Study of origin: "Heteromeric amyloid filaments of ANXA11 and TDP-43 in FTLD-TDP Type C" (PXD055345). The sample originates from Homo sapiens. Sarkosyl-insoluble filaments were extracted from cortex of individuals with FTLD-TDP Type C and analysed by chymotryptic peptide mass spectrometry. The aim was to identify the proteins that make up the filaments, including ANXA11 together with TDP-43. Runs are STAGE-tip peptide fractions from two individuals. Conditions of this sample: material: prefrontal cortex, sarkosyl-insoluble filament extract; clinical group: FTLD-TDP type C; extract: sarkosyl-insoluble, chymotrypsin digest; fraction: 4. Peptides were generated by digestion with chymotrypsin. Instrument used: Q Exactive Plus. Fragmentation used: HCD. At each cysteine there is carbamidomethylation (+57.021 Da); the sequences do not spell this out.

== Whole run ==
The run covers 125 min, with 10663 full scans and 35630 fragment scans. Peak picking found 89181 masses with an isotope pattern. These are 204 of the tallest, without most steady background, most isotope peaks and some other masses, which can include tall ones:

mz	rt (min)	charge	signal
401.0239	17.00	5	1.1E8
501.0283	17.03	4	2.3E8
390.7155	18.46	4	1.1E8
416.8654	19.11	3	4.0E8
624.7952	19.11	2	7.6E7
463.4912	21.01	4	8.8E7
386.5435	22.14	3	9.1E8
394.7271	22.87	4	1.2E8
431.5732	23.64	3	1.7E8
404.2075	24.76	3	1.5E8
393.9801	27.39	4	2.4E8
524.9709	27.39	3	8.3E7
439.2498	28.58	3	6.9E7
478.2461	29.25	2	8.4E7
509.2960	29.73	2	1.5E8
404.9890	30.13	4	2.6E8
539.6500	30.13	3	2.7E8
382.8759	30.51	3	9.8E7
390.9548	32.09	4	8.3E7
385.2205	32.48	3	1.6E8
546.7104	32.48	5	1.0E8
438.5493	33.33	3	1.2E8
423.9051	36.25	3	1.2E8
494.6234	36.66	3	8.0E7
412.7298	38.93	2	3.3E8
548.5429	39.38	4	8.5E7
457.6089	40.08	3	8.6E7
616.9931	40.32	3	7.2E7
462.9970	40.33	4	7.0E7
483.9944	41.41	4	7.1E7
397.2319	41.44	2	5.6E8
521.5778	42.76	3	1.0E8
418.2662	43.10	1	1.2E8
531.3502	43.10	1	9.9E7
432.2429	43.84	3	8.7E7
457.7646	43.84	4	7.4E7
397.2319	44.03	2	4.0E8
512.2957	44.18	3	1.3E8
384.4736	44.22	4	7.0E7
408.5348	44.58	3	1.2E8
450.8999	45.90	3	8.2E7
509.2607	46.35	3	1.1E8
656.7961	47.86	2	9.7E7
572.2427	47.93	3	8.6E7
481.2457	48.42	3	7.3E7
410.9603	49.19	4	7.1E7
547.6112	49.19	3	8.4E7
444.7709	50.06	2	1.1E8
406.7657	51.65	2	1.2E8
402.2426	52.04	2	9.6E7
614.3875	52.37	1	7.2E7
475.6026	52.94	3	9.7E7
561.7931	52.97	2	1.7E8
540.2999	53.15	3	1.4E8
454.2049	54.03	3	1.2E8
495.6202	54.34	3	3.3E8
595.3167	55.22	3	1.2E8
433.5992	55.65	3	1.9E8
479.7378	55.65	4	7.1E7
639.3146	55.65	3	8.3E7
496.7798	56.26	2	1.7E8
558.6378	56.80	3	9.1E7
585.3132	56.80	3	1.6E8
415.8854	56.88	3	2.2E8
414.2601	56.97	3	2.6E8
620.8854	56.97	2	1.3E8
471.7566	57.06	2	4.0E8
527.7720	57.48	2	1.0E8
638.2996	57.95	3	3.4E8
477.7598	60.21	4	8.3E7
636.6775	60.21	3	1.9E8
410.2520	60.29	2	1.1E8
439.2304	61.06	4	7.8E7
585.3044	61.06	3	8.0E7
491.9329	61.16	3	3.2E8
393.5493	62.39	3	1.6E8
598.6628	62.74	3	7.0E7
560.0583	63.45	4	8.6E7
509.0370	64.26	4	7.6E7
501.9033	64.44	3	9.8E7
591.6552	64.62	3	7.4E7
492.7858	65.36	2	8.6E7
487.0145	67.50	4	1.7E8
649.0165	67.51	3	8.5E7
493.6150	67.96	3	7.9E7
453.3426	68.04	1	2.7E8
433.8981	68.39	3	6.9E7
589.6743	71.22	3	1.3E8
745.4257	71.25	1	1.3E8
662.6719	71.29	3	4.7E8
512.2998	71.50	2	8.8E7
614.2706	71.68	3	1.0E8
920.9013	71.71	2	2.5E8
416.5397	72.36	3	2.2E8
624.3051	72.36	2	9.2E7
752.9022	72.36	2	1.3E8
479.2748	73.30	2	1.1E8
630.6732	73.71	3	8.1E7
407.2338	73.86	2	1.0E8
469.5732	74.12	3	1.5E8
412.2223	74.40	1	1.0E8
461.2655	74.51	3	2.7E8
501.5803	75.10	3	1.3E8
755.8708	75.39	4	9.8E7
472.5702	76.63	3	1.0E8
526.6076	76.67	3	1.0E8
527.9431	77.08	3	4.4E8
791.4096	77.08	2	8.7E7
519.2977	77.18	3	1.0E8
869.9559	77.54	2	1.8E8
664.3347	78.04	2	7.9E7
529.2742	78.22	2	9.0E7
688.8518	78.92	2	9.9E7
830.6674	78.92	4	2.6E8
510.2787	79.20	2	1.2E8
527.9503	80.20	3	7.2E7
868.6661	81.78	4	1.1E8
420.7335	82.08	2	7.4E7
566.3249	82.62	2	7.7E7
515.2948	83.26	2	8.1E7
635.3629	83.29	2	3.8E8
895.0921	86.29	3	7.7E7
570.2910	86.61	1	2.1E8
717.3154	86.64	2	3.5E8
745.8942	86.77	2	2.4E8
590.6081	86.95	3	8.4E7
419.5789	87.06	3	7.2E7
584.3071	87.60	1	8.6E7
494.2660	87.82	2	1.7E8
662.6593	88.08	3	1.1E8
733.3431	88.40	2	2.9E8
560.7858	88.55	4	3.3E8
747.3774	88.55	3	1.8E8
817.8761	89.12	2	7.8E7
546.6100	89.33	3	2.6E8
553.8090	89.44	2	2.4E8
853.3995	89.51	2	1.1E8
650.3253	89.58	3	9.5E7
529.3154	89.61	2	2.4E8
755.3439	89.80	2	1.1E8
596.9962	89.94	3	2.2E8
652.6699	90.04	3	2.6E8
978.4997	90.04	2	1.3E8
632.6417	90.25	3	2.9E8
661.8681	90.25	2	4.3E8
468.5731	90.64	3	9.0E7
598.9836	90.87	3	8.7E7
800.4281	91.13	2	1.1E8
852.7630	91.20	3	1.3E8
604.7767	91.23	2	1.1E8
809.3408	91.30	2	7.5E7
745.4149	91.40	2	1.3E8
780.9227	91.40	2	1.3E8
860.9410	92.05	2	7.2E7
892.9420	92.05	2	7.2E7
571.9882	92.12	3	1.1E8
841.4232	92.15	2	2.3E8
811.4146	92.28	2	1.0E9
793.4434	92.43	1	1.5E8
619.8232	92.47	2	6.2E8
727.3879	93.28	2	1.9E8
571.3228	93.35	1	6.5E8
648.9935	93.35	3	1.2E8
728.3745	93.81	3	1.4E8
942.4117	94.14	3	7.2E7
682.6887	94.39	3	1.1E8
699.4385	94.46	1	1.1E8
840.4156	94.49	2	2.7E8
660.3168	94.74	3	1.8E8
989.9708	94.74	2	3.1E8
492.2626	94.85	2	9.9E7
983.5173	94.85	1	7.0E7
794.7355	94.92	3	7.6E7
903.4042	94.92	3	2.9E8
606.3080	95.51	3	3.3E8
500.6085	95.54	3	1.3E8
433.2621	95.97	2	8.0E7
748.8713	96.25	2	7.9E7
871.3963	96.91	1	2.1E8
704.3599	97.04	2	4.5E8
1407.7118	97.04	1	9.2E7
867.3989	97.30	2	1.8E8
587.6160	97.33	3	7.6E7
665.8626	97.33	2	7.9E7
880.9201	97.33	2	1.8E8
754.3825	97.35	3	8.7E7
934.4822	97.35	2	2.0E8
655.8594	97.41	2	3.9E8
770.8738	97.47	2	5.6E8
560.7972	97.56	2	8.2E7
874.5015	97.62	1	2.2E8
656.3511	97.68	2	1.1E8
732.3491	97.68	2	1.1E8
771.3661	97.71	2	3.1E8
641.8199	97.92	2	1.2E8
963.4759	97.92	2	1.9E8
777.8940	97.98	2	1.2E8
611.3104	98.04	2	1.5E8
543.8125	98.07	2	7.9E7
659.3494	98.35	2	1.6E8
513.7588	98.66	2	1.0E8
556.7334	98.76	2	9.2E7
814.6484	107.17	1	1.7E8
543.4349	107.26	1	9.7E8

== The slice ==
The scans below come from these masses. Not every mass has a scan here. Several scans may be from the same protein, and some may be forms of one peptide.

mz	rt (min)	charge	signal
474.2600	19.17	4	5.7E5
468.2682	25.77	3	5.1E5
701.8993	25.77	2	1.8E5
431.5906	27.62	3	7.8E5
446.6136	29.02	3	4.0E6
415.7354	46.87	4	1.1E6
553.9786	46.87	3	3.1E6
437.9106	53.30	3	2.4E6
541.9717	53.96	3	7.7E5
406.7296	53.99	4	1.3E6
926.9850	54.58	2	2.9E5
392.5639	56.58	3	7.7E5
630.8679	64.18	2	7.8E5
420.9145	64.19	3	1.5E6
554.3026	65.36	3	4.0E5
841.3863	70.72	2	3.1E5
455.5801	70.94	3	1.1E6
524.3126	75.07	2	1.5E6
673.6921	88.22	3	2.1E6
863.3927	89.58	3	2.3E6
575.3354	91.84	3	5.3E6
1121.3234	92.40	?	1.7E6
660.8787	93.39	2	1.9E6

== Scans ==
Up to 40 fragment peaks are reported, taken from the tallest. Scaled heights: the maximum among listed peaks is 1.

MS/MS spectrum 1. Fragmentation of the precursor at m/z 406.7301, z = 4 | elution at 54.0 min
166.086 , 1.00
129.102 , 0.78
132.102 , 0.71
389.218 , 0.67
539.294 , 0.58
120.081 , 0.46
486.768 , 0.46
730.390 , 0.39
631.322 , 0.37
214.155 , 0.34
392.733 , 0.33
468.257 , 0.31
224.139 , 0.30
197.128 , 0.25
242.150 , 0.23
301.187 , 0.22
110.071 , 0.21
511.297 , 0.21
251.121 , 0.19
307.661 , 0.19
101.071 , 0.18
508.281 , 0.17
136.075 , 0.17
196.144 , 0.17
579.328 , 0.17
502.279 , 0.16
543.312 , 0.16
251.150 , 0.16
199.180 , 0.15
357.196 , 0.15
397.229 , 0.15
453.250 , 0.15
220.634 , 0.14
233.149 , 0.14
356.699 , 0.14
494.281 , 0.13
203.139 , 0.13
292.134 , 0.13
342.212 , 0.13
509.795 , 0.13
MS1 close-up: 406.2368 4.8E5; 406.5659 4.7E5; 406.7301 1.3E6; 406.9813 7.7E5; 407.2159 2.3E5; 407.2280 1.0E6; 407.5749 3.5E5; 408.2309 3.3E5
Labelled peaks: 502.279: y4, 631.322: y5 +E, 730.390: y6 +V, 486.768: y9²⁺ +GGK, 543.312: y10²⁺ +I, 468.257: b4, 539.294: b5 +A, 511.297: a5, 242.150: int. AIG, 342.212: int. GGKV
Proposed peptide: DRPVAIGGKVEVRPM - 90%
Source protein: Dihydrolipoyllysine-residue succinyltransferase component of 2-oxoglutarate dehydrogenase complex, mitochondrial (DLST, P36957)

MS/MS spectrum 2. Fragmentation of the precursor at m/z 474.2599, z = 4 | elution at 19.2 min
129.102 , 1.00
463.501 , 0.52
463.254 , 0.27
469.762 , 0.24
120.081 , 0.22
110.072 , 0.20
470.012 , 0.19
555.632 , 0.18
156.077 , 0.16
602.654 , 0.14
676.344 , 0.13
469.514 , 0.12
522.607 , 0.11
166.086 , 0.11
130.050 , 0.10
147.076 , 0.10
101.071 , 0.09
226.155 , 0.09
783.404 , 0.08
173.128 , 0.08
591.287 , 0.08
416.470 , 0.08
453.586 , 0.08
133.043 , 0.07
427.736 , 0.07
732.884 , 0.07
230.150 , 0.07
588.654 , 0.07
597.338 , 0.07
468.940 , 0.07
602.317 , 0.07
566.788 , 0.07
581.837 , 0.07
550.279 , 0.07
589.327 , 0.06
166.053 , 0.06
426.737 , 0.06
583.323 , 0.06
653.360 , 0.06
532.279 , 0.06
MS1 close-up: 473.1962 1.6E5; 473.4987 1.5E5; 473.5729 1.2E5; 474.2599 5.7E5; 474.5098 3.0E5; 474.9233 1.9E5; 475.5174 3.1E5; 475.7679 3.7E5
Labelled peaks: 166.086: y1 +F, 532.279: y9²⁺, 676.344: y11²⁺ +CK, 732.884: y12²⁺ +I, 783.404: y13²⁺ +T, 522.607: y13³⁺, 555.632: y14³⁺ +V, 230.150: b2 +TK, 589.327: y5-NH3, 469.762: parent-H2O⁴⁺, 120.081: immonium F, 133.043: immonium C(cam), 470.012: parent-H2O⁴⁺ M+1
Proposed peptide: TKVTICKDREGKPKSF - 90%
Source protein: Splicing regulator RBM11 (RBM11, P57052)

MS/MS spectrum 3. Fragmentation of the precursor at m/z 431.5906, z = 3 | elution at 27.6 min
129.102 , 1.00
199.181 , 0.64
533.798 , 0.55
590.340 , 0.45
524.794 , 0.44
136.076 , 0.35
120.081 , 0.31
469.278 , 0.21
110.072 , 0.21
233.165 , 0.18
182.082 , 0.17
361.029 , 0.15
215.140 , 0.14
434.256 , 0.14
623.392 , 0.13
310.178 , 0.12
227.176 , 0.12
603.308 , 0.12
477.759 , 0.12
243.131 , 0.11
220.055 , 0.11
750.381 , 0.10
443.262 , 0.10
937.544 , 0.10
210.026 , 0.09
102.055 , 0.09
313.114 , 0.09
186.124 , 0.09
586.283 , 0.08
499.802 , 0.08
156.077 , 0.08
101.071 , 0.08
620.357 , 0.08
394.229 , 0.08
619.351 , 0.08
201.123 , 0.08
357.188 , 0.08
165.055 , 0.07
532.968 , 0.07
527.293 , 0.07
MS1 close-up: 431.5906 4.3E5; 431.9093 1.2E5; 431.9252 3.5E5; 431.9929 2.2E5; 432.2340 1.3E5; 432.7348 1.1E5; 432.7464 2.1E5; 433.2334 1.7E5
Labelled peaks: 182.082: y1 +Y, 310.178: y2 +K, 623.392: y5 +GKK, 937.544: y8 +SNL, 469.278: y8²⁺, 533.798: y9²⁺ +E, 590.340: y10²⁺ +L, 227.176: b2 +LL, 524.794: y9-H2O²⁺, 199.181: a2, 186.124: int. GK, 102.055: immonium E, 136.076: immonium Y
Proposed peptide: LLESNLGKKKY - 99%
Source protein: Sodium-coupled neutral amino acid symporter 2 (SLC38A2, Q96QD8)

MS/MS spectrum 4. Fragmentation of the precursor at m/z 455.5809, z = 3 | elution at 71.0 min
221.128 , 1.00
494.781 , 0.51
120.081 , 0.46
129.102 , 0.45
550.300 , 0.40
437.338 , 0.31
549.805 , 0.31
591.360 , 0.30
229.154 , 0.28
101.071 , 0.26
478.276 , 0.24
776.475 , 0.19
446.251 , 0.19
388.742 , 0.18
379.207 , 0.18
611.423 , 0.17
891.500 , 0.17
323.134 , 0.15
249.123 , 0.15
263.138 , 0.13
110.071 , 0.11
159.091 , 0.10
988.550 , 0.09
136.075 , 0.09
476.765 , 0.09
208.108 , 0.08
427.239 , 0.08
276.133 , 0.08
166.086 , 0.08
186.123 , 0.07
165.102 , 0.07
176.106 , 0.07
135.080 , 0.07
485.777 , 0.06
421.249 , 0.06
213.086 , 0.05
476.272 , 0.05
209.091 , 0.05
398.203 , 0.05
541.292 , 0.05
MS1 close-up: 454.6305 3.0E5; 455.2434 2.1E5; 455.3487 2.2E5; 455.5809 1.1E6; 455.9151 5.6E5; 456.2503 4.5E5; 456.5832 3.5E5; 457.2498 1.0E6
Labelled peaks: 166.086: y1 +F, 379.207: y3 +GR, 478.276: y4 +V, 591.360: y5 +L, 776.475: y7 +GK, 388.742: y7²⁺, 891.500: y8 +N[Deamidated], 446.251: y8²⁺, 988.550: y9 +P, 494.781: y9²⁺, 249.123: b2 +TF, 550.300: y10-NH3²⁺, 221.128: a2, 186.123: int. GK, 213.086: int. PN[Deamidated], 276.133: int. FQ, 398.203: int. PN[Deamidated]GK, 101.071: immonium Q, 120.081: immonium F
Proposed peptide: TFQPN[Deamidated]GKLVGRF - 99%
Source protein: Tripartite motif-containing protein 3 (TRIM3, O75382)

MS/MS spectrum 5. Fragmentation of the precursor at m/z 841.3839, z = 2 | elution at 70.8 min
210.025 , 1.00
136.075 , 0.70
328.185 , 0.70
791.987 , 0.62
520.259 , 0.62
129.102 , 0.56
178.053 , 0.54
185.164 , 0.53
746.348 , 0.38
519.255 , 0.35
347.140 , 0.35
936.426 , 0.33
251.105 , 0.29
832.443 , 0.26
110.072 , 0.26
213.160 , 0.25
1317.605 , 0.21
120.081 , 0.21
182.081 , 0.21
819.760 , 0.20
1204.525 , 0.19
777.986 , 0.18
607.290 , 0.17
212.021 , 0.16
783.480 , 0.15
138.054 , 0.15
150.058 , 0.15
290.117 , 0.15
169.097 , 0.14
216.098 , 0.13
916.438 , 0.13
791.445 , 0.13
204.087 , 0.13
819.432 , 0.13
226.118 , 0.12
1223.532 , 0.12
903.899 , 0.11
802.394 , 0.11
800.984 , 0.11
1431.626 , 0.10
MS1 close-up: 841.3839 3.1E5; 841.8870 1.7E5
Labelled peaks: 150.058: y1 +M, 251.105: y2 +T, 746.348: y8, 1223.532: y12, 213.160: b2 +VI, 328.185: b3 +D, 936.426: b8, 1204.525: b11 +PGN, 1317.605: b12 +L, 290.117: y3-H2O, 347.140: y4-H2O, 185.164: a2, 216.098: int. GGT, 110.072: immonium H
Proposed peptide: VIDMPEHNPGNLGGTM - 99%
Source protein: CTP synthase 2 (CTPS2, Q9NRF8)

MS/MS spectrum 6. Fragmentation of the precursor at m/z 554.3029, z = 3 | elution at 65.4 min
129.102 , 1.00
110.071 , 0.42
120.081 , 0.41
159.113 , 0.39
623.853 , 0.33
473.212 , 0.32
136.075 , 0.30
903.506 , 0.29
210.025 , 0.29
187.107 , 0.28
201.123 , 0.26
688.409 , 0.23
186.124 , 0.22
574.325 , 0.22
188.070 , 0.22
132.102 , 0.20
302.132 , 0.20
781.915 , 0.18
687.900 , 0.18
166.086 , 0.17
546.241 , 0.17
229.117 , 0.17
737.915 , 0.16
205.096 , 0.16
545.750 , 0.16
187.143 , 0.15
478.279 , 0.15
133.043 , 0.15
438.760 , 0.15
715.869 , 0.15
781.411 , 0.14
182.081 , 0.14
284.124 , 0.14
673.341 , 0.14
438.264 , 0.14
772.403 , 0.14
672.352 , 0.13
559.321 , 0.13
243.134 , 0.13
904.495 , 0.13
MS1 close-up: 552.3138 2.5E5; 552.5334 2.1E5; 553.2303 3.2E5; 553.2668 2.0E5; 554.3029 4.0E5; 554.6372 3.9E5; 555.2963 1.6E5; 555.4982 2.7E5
Labelled peaks: 132.102: y1 +L, 903.506: y8, 559.321: y10²⁺ +TI, 623.853: y11²⁺ +E, 781.411: y14²⁺ +SDL, 187.107: b2 +VS, 302.132: b3 +D, 715.869: b13²⁺, 772.403: y14-H2O²⁺, 284.124: b3-H2O, 159.113: a2, 133.043: immonium C(cam), 781.915: y14²⁺ M+1
Proposed peptide: VSDLETICGAKQKVL - 99%
Source protein: Tripartite motif-containing protein 3 (TRIM3, O75382)

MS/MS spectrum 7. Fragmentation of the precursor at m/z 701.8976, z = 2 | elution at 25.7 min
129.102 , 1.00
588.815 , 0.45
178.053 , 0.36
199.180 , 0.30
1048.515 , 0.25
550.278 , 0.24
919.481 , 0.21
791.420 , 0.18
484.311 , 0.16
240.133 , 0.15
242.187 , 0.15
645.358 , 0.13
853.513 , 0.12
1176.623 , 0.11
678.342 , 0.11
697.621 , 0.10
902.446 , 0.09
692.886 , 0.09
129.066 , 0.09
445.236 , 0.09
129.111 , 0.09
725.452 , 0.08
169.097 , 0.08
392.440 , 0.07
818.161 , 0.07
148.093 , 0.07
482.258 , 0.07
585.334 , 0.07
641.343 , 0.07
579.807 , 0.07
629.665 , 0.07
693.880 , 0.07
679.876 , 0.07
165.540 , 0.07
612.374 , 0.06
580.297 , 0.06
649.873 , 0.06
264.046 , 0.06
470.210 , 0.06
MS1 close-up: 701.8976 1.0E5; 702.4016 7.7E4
Labelled peaks: 550.278: y6, 678.342: y7 +Q, 791.420: y8 +I, 919.481: y9 +Q, 1048.515: y10 +E, 1176.623: y11 +K, 588.815: y11²⁺, 645.358: y12²⁺ +L, 484.311: b4, 612.374: b5 +Q, 725.452: b6 +I, 853.513: b7 +Q, 902.446: y9-NH3, 579.807: y11-H2O²⁺, 580.297: y11-NH3²⁺, 199.180: a2, 692.886: parent-H2O²⁺, 129.066: int. GA, 242.187: int. LK
Proposed peptide: ILKEQIQKSTGAS - 99%
Source protein: Cleavage stimulation factor subunit 2 tau variant (CSTF2T, Q9H0L4)

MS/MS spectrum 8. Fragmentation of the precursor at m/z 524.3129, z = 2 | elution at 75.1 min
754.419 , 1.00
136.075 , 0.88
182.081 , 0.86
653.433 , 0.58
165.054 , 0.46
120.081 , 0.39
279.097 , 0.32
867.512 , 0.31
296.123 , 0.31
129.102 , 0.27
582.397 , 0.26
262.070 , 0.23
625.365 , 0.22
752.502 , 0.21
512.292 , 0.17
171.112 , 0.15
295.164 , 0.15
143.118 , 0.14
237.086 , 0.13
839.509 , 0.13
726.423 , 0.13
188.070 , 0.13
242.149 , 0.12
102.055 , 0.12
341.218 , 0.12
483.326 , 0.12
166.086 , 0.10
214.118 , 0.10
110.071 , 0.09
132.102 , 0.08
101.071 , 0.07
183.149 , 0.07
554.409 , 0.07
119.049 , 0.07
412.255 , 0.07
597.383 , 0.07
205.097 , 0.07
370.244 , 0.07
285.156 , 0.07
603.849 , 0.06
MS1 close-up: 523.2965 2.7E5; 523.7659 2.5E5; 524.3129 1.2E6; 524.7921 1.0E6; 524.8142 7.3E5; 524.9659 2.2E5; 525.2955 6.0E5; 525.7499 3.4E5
Labelled peaks: 182.081: y1 +Y, 296.123: y2 +N, 370.244: b3 +KIQ, 483.326: b4 +L, 582.397: b5 +V, 653.433: b6 +A, 752.502: b7 +V, 279.097: y2-NH3, 143.118: int. VA-CO, 171.112: int. VA, 214.118: int. VN, 242.149: int. IQ, 285.156: int. AVN, 341.218: int. QLV, 412.255: int. QLVA, 101.071: immonium Q, 136.075: immonium Y
Proposed peptide: KIQLVAVNY - 99%
Source protein: Dynactin subunit 4 (DCTN4, Q9UJW0)

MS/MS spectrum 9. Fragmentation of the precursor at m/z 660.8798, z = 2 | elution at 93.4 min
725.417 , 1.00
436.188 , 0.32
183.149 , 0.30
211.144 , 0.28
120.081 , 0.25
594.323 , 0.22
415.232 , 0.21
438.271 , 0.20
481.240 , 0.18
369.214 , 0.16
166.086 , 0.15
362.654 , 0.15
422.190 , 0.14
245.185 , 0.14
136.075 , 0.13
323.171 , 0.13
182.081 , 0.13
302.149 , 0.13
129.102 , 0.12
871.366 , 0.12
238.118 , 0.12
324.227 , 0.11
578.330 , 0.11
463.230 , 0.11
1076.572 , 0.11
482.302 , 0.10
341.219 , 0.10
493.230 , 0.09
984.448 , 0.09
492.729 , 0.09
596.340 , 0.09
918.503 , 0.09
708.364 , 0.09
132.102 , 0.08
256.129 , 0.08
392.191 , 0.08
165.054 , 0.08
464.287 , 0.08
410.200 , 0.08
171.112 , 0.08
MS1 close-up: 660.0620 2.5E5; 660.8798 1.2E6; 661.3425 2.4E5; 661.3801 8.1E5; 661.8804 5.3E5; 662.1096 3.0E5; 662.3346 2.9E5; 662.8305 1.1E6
Labelled peaks: 132.102: y1 +L, 245.185: y2 +I, 725.417: y7, 256.129: b3 +GTP, 369.214: b4 +I, 482.302: b5 +I, 596.340: b6 +N, 918.503: b9 +PPQ, 1076.572: b11 +SA, 238.118: b3-H2O, 464.287: b5-H2O, 578.330: b6-H2O, 341.219: a4, 323.171: int. PPQ, 324.227: int. PII, 410.200: int. PPQS, 438.271: int. PIIN, 481.240: int. PPQSA, 594.323: int. PPQSAI
Proposed peptide: GTPIINPPQSAIL - 99%
Source protein: Dihydrolipoyllysine-residue succinyltransferase component of 2-oxoglutarate dehydrogenase complex, mitochondrial (DLST, P36957)

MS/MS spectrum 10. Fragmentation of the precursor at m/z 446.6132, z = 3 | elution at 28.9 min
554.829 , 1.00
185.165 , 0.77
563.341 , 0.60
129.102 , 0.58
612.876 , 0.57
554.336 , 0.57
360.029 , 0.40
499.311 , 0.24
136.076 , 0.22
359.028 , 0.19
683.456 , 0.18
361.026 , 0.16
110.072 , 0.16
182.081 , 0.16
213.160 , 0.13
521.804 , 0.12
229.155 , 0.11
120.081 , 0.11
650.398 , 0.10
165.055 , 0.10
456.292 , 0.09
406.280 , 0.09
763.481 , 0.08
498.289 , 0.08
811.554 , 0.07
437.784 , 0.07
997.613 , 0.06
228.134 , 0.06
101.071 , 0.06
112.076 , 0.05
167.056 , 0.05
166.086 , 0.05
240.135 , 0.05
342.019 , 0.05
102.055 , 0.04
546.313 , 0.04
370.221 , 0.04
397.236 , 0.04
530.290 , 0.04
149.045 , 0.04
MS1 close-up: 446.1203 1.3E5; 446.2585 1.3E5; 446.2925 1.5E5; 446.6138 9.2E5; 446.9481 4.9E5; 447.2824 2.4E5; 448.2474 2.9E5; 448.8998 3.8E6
Labelled peaks: 229.155: y2 +PL, 456.292: y4 +RA, 683.456: y6 +KV, 811.554: y7 +K, 406.280: y7²⁺, 997.613: y9 +GE, 499.311: y9²⁺, 563.341: y10²⁺ +Q, 612.876: y11²⁺ +V, 213.160: b2 +LV, 554.336: y10-H2O²⁺, 554.829: y10-NH3²⁺, 185.165: a2, 228.134: int. VQ, 101.071: immonium Q, 102.055: immonium E
Proposed peptide: LVQGEKKVRAPL - 99%
Source protein: Dynactin subunit 4 (DCTN4, Q9UJW0)

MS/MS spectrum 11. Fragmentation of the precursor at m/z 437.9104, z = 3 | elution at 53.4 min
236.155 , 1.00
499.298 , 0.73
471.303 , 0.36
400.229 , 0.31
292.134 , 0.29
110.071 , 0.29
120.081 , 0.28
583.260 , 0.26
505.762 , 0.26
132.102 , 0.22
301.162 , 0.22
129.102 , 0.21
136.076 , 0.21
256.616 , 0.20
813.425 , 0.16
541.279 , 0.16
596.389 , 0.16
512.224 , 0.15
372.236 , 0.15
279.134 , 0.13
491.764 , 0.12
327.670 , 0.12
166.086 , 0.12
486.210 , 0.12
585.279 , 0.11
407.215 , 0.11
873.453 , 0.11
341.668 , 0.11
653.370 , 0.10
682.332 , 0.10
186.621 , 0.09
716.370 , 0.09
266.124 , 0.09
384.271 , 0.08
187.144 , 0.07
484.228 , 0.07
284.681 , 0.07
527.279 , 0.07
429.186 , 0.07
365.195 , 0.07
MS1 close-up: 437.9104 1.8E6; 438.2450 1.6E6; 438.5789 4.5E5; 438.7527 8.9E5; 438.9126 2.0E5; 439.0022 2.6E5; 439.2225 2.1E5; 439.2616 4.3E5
Labelled peaks: no assignments
Proposed peptide: unknown

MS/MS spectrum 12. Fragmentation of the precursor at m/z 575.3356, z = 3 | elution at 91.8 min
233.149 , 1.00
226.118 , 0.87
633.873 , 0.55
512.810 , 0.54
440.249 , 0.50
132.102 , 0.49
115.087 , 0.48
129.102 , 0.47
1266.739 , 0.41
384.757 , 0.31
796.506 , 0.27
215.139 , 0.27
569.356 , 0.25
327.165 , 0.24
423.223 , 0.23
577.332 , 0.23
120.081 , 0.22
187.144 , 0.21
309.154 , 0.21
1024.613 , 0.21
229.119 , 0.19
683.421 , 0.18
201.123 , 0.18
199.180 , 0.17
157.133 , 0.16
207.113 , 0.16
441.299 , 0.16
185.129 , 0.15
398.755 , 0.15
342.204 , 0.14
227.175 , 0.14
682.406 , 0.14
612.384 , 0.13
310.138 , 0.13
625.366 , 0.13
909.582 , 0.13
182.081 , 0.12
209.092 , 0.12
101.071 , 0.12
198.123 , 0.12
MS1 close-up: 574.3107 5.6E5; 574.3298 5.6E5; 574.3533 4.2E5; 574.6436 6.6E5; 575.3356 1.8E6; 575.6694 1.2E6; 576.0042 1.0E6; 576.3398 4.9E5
Labelled peaks: 132.102: y1 +L, 233.149: y2 +T, 612.384: b5, 683.421: b6 +A, 796.506: b7 +I, 398.755: b7²⁺, 909.582: b8 +L, 1024.613: b9 +D, 512.810: b9²⁺, 569.356: b10²⁺ +I, 1266.739: b11 +E, 633.873: b11²⁺, 682.406: b12²⁺ +P, 215.139: y2-H2O, 440.249: y4-H2O, 120.081: b2-H2O²⁺, 625.366: b11-NH3²⁺, 157.133: int. IA-CO, 185.129: int. IA, 198.123: int. PQ-CO, 199.180: int. IL-CO, 201.123: int. LD-CO, 226.118: int. PQ, 227.175: int. IL, 229.119: int. LD, 309.154: int. PQT-H2O, 327.165: int. PQT, 342.204: int. ILD, 101.071: immonium Q
Proposed peptide: KQNKIAILDIEPQTL - 99%
Source protein: 55 kDa erythrocyte membrane protein (MPP1, Q00013)

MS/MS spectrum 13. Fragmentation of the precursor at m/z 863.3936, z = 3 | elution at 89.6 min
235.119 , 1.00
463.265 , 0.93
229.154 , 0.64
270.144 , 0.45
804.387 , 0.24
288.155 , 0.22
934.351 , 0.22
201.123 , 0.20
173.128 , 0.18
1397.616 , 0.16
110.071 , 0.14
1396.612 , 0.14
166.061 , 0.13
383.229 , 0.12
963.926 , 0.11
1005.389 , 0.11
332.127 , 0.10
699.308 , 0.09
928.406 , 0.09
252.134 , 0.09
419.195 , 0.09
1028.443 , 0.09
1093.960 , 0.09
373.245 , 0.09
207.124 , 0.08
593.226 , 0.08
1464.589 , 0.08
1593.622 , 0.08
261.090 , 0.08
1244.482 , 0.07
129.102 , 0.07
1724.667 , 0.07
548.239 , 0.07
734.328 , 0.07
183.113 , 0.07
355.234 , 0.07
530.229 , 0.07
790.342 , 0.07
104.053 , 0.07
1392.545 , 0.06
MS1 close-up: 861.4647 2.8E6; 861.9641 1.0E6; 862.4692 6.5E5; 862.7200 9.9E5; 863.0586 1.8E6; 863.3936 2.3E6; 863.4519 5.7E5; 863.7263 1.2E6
Labelled peaks: 229.154: y2 +PL, 463.265: y4 +PH, 804.387: y7 +PED, 1396.612: y13, 734.328: y14²⁺ +A, 201.123: b2 +IS, 288.155: b3 +S, 183.113: b2-H2O, 270.144: b3-H2O, 383.229: b4-H2O, 173.128: a2, 207.124: int. PH-CO, 235.119: int. PH, 261.090: int. ME, 332.127: int. MEA, 419.195: int. SSLM, 593.226: int. PDGAHD, 104.053: immonium M, 110.071: immonium H, 1397.616: y13 M+1
Proposed peptide: ISSLMEAMQQAPDGAHDPEDPHPL at M+2 - 30%; else ISSLMEAMQQ[Deamidated]APDGAHDPEDPHPL at M+1 - 30%; else ISSLMEAMQ[Deamidated]QAPDGAHDPEDPHPL at M+1 - 25%
Source protein: Tripartite motif-containing protein 3 (TRIM3, O75382)

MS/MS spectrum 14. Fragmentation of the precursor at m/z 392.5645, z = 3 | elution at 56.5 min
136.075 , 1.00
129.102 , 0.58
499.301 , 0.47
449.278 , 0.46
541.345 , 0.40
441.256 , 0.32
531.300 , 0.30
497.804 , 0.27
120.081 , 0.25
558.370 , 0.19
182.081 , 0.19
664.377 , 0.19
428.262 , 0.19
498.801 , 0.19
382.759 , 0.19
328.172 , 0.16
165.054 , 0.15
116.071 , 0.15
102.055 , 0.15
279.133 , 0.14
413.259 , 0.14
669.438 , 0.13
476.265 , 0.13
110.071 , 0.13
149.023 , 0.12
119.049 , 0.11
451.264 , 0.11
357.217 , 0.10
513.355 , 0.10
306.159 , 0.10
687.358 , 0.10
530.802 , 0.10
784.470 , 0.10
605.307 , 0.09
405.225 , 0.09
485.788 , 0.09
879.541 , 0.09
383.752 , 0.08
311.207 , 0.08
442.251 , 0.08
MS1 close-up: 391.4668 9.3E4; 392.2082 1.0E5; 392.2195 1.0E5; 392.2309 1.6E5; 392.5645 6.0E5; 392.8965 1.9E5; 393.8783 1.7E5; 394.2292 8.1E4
Labelled peaks: 182.081: y1 +Y, 279.133: y2 +P, 428.262: b4, 541.345: b5 +I, 669.438: b6 +K, 449.278: b8²⁺ +ID, 497.804: b9²⁺ +P, 120.081: b2-NH3²⁺, 382.759: b7-H2O²⁺, 879.541: b8-H2O, 136.075: immonium Y
Proposed peptide: RVTAIKIDPY - 99%
Source protein: CTP synthase 2 (CTPS2, Q9NRF8)

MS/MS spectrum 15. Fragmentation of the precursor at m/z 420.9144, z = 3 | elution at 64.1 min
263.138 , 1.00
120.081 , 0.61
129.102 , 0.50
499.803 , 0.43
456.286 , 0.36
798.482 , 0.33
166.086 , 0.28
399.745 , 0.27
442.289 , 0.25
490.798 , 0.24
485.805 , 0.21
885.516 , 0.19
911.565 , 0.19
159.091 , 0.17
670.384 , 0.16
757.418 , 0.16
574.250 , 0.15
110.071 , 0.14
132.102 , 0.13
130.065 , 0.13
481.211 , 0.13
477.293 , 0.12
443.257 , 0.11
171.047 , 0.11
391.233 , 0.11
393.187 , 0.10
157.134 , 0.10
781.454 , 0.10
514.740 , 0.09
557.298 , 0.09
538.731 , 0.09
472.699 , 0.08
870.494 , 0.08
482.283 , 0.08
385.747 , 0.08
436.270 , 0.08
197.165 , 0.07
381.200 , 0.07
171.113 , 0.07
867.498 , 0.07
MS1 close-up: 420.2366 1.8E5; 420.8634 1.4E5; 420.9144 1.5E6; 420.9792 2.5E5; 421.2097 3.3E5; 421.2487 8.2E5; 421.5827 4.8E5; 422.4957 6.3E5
Labelled peaks: 166.086: y1 +F, 263.138: y2 +P, 798.482: b7, 399.745: b7²⁺, 911.565: b8 +L, 456.286: b8²⁺, 499.803: b9²⁺ +S, 781.454: b7-NH3, 391.233: b7-NH3²⁺, 490.798: b9-H2O²⁺, 120.081: immonium F
Proposed peptide: KIVRTAELSPF - 90%
Source protein: 55 kDa erythrocyte membrane protein (MPP1, Q00013)

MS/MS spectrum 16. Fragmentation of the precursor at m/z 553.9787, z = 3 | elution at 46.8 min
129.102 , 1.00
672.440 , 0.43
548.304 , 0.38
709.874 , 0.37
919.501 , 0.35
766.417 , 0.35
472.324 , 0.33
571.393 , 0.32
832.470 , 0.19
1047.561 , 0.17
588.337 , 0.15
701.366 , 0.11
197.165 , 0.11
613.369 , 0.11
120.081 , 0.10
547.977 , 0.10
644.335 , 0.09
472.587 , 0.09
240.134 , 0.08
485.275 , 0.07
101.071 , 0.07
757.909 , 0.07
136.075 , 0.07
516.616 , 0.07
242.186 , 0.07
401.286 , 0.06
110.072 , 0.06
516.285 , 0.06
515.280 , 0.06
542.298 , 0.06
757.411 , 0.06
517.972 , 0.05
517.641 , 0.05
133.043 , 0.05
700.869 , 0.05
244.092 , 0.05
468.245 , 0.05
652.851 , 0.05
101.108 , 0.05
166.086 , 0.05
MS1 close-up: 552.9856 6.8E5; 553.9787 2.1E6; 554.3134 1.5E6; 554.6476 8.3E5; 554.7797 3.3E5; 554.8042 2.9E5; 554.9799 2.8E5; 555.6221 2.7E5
Labelled peaks: 401.286: y3 +RIL, 472.324: y4 +A, 571.393: y5 +V, 672.440: y6 +T, 832.470: y7 +C, 919.501: y8 +S, 1047.561: y9 +Q, 588.337: y10²⁺ +K, 652.851: y11²⁺ +E, 709.874: y12²⁺ +N, 766.417: y13²⁺ +L, 242.186: b2 +KL, 485.275: b4 +NE, 613.369: b5 +K, 515.280: y9-H2O²⁺, 644.335: y11-NH3²⁺, 700.869: y12-H2O²⁺, 701.366: y12-NH3²⁺, 757.411: y13-H2O²⁺, 757.909: y13-NH3²⁺, 468.245: b4-NH3, 101.108: a1, 547.977: parent-H2O³⁺, 548.304: parent-NH3³⁺, 244.092: int. NE, 101.071: immonium Q, 133.043: immonium C(cam)
Proposed peptide: KLNEKQSCTVARIL - 99%
Source protein: 55 kDa erythrocyte membrane protein (MPP1, Q00013)

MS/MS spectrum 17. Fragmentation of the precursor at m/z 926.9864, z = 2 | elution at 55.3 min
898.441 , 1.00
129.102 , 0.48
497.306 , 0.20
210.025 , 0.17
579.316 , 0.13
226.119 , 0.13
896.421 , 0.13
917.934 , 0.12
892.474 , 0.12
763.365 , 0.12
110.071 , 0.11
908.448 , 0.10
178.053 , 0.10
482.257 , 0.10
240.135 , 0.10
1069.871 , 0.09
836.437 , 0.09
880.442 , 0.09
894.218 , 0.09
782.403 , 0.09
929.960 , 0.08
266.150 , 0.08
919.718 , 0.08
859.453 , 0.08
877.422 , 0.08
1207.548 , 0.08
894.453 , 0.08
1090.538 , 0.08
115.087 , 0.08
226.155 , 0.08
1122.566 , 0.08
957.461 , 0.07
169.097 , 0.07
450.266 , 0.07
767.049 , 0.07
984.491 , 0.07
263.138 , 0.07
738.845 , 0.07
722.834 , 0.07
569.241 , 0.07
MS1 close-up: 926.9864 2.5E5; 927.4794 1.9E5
Labelled peaks: no assignments
Proposed peptide: unidentified

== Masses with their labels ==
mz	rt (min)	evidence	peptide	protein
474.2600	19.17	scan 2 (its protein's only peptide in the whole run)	TKVTICKDREGKPKSF	RBM11 (rests on one peptide)
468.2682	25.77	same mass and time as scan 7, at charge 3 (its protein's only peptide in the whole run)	ILKEQIQKSTGAS	CSTF2T (rests on one peptide)
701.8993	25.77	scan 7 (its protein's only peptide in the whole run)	ILKEQIQKSTGAS	CSTF2T (rests on one peptide)
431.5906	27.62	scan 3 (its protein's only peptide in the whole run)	LLESNLGKKKY	SLC38A2 (rests on one peptide)
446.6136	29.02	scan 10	LVQGEKKVRAPL	DCTN4
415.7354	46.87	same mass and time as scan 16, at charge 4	KLNEKQSCTVARIL	MPP1
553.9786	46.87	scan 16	KLNEKQSCTVARIL	MPP1
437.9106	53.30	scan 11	unknown	-
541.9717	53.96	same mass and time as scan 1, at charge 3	DRPVAIGGKVEVRPM	DLST
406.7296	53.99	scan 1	DRPVAIGGKVEVRPM	DLST
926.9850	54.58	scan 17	unknown	-
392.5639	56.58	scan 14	RVTAIKIDPY	CTPS2
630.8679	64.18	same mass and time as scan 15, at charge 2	KIVRTAELSPF	MPP1
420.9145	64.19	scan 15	KIVRTAELSPF	MPP1
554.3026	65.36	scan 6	VSDLETICGAKQKVL	TRIM3
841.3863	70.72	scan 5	VIDMPEHNPGNLGGTM	CTPS2
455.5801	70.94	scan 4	TFQPN[Deamidated]GKLVGRF	TRIM3
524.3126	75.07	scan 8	KIQLVAVNY	DCTN4
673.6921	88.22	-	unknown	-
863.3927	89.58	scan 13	ISSLMEAMQQAPDGAHDPEDPHPL at M+2 (uncertain)	TRIM3
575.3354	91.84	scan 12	KQNKIAILDIEPQTL	MPP1
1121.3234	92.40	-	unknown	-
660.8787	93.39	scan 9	GTPIINPPQSAIL	DLST

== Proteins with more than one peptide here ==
- Scans 1 and 9: 2 peptides of Dihydrolipoyllysine-residue succinyltransferase component of 2-oxoglutarate dehydrogenase complex, mitochondrial (DLST, P36957). These scans cover residues 382-394 and 401-415 of its 453 residues.
- Scans 4, 6 and 13: 3 peptides of Tripartite motif-containing protein 3 (TRIM3, O75382). These scans cover residues 82-105, 220-234 and 601-612 of its 744 residues.
- Scans 5 and 14: 2 peptides of CTP synthase 2 (CTPS2, Q9NRF8). These scans cover residues 33-42 and 433-448 of its 586 residues.
- Scans 8 and 10: 2 peptides of Dynactin subunit 4 (DCTN4, Q9UJW0). These scans cover residues 13-24 and 297-305 of its 460 residues.
- Scans 12, 15 and 16: 3 peptides of 55 kDa erythrocyte membrane protein (MPP1, Q00013). These scans cover residues 87-100 and 371-396 of its 466 residues.